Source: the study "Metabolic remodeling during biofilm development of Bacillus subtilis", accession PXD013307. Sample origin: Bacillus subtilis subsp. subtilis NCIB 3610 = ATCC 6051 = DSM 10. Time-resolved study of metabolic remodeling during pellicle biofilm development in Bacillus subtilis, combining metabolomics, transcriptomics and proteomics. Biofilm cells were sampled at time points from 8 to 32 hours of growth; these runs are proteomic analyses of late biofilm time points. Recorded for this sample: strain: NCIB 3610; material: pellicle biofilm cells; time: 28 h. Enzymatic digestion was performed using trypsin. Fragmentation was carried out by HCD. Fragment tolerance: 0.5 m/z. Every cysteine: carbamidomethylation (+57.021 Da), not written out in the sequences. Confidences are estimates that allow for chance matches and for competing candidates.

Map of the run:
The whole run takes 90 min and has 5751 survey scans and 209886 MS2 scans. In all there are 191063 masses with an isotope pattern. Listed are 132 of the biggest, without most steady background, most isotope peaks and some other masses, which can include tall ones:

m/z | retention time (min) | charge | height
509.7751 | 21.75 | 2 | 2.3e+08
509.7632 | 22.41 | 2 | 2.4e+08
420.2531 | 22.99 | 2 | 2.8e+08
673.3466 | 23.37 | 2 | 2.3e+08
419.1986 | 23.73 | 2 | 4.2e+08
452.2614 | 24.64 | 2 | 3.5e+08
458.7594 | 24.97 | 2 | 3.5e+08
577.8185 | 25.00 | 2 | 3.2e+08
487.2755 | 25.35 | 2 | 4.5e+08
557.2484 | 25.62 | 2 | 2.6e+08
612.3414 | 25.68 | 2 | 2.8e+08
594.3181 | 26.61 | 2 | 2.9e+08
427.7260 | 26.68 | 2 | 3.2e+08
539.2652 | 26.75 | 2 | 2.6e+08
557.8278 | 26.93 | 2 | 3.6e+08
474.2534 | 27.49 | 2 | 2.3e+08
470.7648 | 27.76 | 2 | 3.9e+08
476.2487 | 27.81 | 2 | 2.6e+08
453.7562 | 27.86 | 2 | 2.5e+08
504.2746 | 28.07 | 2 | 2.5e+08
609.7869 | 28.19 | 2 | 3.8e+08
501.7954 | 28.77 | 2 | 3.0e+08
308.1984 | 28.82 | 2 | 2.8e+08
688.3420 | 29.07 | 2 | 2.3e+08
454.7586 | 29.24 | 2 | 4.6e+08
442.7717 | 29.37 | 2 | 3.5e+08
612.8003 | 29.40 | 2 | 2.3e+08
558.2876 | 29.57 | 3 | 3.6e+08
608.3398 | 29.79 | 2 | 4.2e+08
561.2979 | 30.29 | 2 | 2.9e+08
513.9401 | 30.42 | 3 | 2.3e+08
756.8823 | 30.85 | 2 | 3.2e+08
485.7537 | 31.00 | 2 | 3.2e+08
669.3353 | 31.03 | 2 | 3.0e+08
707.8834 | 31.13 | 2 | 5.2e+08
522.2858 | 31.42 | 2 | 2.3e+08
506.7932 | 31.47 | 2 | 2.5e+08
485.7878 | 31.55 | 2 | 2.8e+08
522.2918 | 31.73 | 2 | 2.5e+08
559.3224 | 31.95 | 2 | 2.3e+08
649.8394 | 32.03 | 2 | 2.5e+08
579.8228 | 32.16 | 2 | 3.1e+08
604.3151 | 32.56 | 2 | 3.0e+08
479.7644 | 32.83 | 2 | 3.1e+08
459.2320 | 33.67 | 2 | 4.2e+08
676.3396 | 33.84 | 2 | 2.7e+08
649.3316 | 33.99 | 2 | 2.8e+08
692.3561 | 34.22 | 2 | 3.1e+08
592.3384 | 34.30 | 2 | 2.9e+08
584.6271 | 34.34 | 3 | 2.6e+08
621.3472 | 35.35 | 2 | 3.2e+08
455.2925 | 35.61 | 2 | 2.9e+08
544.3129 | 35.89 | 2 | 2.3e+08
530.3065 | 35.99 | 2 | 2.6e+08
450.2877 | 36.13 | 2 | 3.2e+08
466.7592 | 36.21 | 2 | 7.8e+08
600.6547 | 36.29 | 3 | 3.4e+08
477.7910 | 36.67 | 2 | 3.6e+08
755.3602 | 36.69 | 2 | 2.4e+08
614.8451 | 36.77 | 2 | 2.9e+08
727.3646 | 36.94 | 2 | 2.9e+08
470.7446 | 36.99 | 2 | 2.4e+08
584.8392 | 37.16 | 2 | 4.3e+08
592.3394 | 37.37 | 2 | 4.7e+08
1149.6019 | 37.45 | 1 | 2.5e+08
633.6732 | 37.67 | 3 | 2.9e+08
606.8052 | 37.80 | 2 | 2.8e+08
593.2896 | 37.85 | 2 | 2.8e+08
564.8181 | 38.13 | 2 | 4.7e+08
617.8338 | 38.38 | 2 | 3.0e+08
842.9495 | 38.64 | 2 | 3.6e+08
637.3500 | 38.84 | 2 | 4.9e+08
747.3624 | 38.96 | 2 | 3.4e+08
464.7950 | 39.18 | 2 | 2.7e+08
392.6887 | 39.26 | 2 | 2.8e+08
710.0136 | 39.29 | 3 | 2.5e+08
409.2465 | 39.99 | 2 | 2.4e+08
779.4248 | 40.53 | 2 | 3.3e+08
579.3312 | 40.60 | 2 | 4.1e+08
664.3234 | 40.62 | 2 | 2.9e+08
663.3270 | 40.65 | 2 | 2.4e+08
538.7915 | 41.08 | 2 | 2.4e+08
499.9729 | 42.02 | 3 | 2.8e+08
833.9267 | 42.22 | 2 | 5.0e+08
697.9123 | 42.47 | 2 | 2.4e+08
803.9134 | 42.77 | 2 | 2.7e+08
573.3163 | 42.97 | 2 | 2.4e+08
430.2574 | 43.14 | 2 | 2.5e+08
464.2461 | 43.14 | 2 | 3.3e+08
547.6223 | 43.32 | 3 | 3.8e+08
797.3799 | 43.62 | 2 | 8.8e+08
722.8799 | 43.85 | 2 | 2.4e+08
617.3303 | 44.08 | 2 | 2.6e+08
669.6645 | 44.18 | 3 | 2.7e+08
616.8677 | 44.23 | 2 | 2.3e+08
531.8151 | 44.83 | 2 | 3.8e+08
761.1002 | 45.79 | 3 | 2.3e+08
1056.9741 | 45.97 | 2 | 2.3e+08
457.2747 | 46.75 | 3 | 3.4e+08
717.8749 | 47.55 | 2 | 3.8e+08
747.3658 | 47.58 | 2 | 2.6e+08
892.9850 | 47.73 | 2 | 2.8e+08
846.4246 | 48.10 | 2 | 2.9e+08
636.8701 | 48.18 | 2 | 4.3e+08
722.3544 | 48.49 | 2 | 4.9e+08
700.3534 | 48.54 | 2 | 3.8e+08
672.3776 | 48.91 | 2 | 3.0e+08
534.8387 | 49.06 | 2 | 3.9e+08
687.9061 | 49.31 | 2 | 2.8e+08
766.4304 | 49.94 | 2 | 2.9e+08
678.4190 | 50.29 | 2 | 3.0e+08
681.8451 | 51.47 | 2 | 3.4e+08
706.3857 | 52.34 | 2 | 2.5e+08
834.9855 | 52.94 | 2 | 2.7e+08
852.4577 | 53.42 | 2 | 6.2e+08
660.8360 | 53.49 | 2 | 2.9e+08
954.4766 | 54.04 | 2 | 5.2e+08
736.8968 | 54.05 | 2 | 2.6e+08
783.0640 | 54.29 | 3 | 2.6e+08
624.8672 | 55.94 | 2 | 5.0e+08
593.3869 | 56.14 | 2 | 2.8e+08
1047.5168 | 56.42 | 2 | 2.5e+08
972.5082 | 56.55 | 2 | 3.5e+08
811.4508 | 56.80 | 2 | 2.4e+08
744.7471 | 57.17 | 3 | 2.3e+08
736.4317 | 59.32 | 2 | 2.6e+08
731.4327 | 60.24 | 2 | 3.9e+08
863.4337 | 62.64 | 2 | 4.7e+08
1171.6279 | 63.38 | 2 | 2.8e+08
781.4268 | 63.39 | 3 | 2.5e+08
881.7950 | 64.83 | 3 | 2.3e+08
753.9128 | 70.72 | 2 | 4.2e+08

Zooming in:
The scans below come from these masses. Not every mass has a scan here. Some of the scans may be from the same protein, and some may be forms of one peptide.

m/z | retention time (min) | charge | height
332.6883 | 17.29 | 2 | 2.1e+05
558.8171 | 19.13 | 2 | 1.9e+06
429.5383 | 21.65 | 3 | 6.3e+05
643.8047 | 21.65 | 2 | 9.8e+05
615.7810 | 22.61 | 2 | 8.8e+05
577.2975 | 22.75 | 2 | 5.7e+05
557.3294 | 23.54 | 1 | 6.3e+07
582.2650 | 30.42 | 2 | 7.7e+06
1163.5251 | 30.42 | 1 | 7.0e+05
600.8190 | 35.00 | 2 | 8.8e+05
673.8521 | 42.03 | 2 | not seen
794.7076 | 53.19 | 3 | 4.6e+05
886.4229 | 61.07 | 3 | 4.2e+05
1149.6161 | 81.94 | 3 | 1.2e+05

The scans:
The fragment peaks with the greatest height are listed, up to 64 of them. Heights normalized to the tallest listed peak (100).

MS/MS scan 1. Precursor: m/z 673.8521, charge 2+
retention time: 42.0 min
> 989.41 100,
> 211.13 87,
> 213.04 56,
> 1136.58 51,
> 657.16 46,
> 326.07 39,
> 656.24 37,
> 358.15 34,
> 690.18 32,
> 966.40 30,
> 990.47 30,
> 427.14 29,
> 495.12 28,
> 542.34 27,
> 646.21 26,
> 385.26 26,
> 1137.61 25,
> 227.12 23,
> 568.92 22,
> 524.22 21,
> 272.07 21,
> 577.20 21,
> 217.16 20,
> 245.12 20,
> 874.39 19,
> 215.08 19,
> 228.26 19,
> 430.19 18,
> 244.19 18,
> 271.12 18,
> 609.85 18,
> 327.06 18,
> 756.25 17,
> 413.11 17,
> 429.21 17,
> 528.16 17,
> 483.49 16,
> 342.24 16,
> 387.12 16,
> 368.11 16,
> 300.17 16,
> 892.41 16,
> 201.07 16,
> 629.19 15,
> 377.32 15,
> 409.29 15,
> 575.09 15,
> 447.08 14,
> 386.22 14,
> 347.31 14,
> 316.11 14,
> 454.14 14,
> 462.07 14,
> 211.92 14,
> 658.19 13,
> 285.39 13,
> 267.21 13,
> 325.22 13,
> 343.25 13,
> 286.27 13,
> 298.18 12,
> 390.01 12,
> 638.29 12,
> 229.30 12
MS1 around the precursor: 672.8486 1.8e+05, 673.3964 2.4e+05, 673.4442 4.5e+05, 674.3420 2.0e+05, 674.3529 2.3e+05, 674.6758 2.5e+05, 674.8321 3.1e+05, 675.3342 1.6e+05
Proposed peptide: no confident match

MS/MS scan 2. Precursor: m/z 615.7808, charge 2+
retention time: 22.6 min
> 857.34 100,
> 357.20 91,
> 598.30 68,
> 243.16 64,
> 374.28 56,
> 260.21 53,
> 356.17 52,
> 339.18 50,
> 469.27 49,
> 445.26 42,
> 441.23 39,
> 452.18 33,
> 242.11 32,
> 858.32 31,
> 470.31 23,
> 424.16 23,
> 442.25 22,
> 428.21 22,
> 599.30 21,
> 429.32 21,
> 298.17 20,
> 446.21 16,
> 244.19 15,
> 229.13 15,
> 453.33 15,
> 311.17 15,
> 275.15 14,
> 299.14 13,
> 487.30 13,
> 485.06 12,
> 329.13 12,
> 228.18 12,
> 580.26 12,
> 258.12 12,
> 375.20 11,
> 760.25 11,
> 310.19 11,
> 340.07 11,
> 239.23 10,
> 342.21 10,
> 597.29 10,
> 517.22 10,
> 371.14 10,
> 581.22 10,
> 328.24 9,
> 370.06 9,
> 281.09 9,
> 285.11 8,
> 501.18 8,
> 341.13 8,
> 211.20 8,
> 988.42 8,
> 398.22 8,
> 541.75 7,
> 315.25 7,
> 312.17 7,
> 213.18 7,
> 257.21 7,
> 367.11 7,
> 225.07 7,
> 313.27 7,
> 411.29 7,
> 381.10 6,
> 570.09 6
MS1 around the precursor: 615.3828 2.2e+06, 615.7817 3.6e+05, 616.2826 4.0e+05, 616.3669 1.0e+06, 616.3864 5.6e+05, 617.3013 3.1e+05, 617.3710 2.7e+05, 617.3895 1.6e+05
Proposed peptide: GANMPNENIDR
Est. probability: 90%
Other contenders: none found
Annotation: 225.07 = b3-H2O, 243.16 = b3, 356.17 = b4-H2O, 357.20 = b4-NH3, 374.28 = b4, 375.20 = b4 13C, 517.22 = y4, 760.25 = y6, 857.34 = y7, 858.32 = y7 13C, 988.42 = y8

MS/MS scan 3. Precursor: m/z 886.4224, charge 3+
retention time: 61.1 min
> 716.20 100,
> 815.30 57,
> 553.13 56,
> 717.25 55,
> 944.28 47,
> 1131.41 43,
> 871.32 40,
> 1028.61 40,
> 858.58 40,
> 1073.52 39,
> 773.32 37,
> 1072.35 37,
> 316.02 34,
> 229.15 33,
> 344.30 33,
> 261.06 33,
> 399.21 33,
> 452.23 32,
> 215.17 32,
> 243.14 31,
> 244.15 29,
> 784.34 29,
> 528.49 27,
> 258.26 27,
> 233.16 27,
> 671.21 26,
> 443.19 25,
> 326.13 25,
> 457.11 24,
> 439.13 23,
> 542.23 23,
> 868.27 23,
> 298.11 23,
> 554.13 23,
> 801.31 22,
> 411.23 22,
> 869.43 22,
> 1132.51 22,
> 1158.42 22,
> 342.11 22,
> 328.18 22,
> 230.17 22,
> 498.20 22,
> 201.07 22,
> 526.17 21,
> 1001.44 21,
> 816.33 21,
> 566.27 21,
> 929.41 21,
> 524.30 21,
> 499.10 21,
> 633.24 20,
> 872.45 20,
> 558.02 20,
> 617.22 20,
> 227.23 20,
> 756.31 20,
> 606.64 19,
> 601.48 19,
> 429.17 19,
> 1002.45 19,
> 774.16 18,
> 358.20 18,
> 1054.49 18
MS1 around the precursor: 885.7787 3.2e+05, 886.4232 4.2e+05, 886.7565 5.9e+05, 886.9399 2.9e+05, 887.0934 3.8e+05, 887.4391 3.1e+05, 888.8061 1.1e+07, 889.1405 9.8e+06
Proposed peptide: LETLIDVLEDDDDVQEVYTNYR
Est. probability: 99%
Other contenders: none found
Annotation: 215.17 = a2, 243.14 = b2, 316.02 = a3, 326.13 = b3-H2O, 344.30 = b3, 429.17 = a4, 439.13 = b4-H2O, 452.23 = y3, 457.11 = b4, 542.23 = a5, 553.13 = y4, 554.13 = y4 13C, 716.20 = y5, 717.25 = y5 13C, 756.31 = a7, 784.34 = b7, 815.30 = y6, 944.28 = y7, 1054.49 = y8-H2O, 1072.35 = y8

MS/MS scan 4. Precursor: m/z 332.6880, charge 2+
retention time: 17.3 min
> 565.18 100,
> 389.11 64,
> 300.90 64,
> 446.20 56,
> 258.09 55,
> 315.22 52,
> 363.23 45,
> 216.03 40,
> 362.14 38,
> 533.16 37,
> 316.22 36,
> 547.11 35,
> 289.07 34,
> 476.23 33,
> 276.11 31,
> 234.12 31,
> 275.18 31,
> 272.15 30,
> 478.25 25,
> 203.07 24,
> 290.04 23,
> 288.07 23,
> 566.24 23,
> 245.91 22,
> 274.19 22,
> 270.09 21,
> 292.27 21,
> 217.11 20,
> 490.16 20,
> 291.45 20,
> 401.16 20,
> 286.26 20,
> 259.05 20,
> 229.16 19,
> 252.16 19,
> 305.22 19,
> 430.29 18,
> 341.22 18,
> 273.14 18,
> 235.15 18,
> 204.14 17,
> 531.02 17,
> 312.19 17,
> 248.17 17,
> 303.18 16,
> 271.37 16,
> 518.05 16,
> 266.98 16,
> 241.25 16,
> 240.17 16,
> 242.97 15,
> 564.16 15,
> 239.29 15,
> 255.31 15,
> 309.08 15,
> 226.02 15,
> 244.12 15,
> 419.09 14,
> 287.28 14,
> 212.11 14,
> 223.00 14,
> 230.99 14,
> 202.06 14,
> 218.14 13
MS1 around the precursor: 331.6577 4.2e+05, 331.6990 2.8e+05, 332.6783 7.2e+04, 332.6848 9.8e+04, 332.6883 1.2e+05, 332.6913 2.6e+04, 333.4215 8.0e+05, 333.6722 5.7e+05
Proposed peptide: no peptide assigned

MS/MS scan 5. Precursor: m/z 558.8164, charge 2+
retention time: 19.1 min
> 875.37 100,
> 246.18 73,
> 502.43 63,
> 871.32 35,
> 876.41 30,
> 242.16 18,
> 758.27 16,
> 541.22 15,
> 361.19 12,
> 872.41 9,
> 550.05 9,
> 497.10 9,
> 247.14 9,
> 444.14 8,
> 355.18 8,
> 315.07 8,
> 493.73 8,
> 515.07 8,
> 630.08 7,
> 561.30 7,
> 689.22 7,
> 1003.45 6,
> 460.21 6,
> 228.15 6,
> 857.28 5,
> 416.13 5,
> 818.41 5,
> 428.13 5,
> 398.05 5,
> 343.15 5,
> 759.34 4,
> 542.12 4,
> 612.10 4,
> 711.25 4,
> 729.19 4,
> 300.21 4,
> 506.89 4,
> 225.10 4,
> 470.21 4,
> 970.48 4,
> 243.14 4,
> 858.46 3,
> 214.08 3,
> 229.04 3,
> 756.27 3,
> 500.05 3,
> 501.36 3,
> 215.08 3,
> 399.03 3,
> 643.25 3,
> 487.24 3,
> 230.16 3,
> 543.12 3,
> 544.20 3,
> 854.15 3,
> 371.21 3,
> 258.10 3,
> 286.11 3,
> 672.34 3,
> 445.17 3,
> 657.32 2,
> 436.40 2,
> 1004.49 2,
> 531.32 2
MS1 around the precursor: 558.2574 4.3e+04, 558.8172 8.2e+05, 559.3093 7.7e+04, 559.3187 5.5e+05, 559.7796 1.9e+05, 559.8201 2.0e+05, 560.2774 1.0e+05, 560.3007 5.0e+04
Proposed peptide: IKGEQTVDVK
Est. probability: 99%
Other contenders: none found
Annotation: 214.08 = a2, 225.10 = b2-NH3, 228.15 = y2-H2O, 242.16 = b2, 246.18 = y2, 343.15 = y3-H2O, 361.19 = y3, 428.13 = b4, 460.21 = y4, 502.43 = y9++, 550.05 = p-H2O++, 561.30 = y5, 657.32 = b6, 672.34 = y6-NH3, 756.27 = b7, 818.41 = y7, 857.28 = y8-H2O, 858.46 = y8-H2O 13C, 871.32 = b8, 872.41 = b8 13C, 875.37 = y8, 876.41 = y8 13C, 970.48 = b9, 1003.45 = y9, 1004.49 = y9 13C

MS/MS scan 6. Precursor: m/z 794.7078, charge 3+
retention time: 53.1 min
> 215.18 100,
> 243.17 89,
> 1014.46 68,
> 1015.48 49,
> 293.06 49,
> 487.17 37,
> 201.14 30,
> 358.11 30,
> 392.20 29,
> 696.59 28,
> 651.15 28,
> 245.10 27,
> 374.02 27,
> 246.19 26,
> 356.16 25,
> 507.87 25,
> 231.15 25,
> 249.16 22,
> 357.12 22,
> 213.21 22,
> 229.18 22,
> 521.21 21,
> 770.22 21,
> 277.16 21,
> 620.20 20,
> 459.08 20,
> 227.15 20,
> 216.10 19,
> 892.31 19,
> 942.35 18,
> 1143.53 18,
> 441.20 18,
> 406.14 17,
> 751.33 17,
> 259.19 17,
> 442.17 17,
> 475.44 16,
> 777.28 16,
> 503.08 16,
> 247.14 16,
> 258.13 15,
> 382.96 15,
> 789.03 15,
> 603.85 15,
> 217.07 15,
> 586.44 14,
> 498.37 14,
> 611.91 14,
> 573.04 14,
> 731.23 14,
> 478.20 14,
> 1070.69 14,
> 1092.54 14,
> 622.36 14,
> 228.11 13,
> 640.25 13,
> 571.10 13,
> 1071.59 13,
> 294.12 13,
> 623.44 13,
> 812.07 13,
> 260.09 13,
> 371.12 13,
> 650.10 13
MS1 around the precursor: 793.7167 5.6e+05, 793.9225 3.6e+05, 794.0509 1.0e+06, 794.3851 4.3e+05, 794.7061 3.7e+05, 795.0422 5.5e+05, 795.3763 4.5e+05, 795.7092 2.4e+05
Proposed peptide: IEEDLYEVFTEPEHFEEVK
Est. probability: 99%
Other contenders: none found
Annotation: 215.18 = a2, 243.17 = b2, 246.19 = y2, 487.17 = b4, 507.87 = y8++, 620.20 = b10++, 696.59 = y11++, 892.31 = b7 or y14++, 1014.46 = y8, 1015.48 = y8 13C, 1070.69 = y17++, 1143.53 = y9

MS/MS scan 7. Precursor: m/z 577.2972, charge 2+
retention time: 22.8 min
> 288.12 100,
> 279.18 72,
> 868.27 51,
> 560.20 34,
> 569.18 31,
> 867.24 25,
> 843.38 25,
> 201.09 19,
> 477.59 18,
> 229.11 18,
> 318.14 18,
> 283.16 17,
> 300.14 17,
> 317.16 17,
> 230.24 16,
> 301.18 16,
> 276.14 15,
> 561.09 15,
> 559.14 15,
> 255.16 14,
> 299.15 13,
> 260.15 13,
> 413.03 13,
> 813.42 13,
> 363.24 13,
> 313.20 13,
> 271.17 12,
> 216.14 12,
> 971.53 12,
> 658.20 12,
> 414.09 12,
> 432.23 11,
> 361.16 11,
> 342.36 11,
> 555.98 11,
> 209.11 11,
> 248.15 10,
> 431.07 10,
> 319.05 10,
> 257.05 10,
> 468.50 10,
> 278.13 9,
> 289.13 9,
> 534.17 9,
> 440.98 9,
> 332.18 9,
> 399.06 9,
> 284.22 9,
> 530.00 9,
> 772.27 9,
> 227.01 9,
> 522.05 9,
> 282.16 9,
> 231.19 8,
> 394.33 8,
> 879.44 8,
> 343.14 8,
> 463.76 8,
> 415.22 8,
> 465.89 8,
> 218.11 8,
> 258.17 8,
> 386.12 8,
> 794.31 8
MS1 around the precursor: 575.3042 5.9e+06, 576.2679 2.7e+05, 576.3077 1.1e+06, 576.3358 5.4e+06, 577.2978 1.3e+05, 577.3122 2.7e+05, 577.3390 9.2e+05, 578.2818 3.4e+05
Proposed peptide: DIIAAEEAHGK
Est. probability: 90%
Other contenders: none found
Annotation: 201.09 = a2, 229.11 = b2, 271.17 = y5++, 342.36 = b3, 569.18 = p-NH3++, 794.31 = y8-H2O, 813.42 = b8

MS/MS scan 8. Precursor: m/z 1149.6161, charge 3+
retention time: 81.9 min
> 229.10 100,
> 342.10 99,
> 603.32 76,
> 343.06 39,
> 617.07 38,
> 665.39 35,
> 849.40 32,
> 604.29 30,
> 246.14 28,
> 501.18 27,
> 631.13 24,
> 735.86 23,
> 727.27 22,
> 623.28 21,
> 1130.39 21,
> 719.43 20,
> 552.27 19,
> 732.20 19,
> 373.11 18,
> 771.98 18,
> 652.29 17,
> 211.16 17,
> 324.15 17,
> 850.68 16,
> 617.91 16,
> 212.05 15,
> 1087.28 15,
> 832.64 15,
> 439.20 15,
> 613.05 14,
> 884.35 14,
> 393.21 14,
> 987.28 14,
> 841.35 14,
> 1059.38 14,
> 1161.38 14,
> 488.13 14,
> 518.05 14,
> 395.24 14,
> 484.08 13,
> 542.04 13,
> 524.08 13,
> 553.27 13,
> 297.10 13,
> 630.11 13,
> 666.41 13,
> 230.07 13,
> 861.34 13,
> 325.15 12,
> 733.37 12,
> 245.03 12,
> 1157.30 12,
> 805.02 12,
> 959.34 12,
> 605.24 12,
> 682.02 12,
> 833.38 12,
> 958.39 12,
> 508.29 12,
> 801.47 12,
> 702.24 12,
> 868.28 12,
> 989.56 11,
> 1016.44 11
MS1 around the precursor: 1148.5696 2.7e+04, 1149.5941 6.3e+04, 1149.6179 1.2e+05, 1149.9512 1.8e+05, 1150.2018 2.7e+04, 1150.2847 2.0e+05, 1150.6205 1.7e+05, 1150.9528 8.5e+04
Proposed peptide: NNLPIIALDFASAEETLAFLAPFQQEPLFVK
Est. probability: 90%
Other contenders: none found
Annotation: 229.10 = b2, 246.14 = y2, 324.15 = b3-H2O, 342.10 = b3, 393.21 = y3, 439.20 = b4, 552.27 = b5, 603.32 = y5, 604.29 = y5 13C, 617.07 = y10++, 652.29 = y11++, 665.39 = b6, 666.41 = b6 13C, 841.35 = b16-H2O++, 849.40 = b8, 989.56 = y17++, 1016.44 = b19++

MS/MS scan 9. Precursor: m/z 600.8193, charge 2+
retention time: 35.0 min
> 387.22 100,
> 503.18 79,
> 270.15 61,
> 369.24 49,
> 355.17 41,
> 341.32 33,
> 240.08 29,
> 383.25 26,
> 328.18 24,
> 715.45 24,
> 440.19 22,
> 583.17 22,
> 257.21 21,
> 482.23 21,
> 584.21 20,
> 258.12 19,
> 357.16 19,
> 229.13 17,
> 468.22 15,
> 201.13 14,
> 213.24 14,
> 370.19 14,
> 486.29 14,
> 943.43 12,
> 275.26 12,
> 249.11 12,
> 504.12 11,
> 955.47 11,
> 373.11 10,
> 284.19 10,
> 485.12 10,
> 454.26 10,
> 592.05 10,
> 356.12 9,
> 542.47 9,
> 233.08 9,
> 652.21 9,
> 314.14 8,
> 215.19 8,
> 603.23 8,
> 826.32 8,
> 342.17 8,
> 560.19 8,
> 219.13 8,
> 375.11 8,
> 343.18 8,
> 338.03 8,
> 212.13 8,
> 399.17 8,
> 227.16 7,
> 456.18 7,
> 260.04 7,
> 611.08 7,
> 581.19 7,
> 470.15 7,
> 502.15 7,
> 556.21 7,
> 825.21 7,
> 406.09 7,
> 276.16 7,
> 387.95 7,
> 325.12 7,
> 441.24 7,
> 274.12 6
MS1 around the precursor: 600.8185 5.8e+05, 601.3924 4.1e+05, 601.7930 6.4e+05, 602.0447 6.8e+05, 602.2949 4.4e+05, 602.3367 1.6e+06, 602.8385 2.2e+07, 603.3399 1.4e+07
Proposed peptide: EQDIIVPMQK
Est. probability: 99%
Other contenders: none found
Annotation: 240.08 = b2-H2O, 257.21 = y2-H2O, 275.26 = y2, 355.17 = b3-H2O, 373.11 = b3, 406.09 = y3, 468.22 = b4-H2O, 486.29 = b4, 503.18 = y4, 504.12 = y4 13C, 581.19 = b5-H2O, 592.05 = p-H2O++, 715.45 = y6, 943.43 = y8

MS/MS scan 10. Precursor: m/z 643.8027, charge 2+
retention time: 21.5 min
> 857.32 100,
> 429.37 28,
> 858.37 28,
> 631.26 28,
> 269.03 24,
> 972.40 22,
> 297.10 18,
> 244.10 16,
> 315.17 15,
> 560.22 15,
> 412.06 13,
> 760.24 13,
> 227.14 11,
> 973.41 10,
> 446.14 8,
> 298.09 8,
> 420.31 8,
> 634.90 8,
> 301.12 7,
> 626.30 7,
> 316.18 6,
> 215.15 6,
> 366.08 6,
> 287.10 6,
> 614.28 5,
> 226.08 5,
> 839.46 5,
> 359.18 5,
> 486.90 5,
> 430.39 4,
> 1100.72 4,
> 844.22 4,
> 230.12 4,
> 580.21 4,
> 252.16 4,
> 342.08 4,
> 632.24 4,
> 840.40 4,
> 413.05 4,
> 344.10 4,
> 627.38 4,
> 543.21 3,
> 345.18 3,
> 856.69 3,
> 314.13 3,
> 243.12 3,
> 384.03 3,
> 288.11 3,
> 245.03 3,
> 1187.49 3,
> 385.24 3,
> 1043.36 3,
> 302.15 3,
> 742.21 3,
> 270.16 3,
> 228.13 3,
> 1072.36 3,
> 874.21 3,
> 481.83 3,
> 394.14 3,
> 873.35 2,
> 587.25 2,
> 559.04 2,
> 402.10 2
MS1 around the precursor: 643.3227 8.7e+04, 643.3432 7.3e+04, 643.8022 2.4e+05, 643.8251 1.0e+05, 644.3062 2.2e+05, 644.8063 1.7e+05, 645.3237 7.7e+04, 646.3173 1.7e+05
Proposed peptide: EGGADPEANSALR
Est. probability: 99%
Other contenders: none found
Annotation: 226.08 = b3-H2O, 244.10 = b3, 287.10 = a4, 288.11 = y2, 297.10 = b4-H2O, 315.17 = b4, 342.08 = y3-NH3, 359.18 = y3, 402.10 = a5, 412.06 = b5-H2O, 429.37 = y8++, 446.14 = y4, 543.21 = y5-NH3, 560.22 = y5, 614.28 = y6-NH3, 631.26 = y6, 632.24 = y6 13C, 742.21 = y7-H2O, 760.24 = y7, 857.32 = y8, 858.37 = y8 13C, 972.40 = y9, 973.41 = y9 13C, 1043.36 = y10

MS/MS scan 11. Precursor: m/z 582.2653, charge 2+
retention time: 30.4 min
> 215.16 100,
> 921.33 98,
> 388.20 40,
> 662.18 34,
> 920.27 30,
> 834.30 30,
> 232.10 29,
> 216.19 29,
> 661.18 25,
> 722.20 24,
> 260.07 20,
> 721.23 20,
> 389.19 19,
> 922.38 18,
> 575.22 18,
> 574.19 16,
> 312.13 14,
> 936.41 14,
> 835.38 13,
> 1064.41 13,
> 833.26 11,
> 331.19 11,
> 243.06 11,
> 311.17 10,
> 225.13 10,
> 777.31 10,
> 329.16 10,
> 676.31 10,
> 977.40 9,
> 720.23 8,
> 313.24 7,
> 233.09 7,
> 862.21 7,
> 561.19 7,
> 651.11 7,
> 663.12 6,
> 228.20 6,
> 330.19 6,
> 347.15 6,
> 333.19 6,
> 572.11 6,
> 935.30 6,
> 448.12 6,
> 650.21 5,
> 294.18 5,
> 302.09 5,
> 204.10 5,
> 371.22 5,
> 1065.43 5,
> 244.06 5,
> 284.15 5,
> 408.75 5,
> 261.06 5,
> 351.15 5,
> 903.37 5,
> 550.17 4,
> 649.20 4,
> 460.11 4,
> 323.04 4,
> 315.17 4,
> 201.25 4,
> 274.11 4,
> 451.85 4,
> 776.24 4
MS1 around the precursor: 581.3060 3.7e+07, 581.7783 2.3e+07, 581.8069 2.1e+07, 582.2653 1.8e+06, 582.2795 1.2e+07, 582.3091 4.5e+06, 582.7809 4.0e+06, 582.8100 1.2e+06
Proposed peptide: VSDWDLDEGK
Est. probability: 90%
Other contenders: none found
Annotation: 204.10 = y2, 274.11 = a3, 284.15 = b3-H2O, 302.09 = b3, 315.17 = y3-H2O, 333.19 = y3, 448.12 = y4, 460.11 = a4, 561.19 = y5, 575.22 = a5, 676.31 = y6, 977.40 = y8, 1064.41 = y9, 1065.43 = y9 13C

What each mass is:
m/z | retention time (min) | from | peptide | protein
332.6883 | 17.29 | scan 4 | unassigned | -
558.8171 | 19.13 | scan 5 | IKGEQTVDVK | yhbJ
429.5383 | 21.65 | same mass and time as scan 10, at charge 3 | EGGADPEANSALR | yrbC
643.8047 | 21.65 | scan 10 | EGGADPEANSALR | yrbC
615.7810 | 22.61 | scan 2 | GANMPNENIDR | yrbC
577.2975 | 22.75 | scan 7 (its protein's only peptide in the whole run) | DIIAAEEAHGK | yoyE (rests on one peptide)
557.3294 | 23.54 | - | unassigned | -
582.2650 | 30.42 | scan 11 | VSDWDLDEGK | yhbJ
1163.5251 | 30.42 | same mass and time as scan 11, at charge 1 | VSDWDLDEGK | yhbJ
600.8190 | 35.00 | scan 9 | EQDIIVPMQK | hutU
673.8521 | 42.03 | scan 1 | unassigned | -
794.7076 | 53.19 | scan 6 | IEEDLYEVFTEPEHFEEVK | yrbC
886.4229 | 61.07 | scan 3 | LETLIDVLEDDDDVQEVYTNYR | yrbC
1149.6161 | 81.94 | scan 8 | NNLPIIALDFASAEETLAFLAPFQQEPLFVK | pyrF

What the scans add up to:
- Scans 2, 3, 6 and 10: 4 peptides of Probable transcriptional regulatory protein YrbC (yrbC, P94447). These scans cover residues 38-50, 58-68, 168-186 and 218-239 of its 240 residues.
- Scans 5 and 11: 2 peptides of Putative efflux system component YhbJ (yhbJ, O31593). These scans cover residues 68-77 and 88-97 of its 221 residues.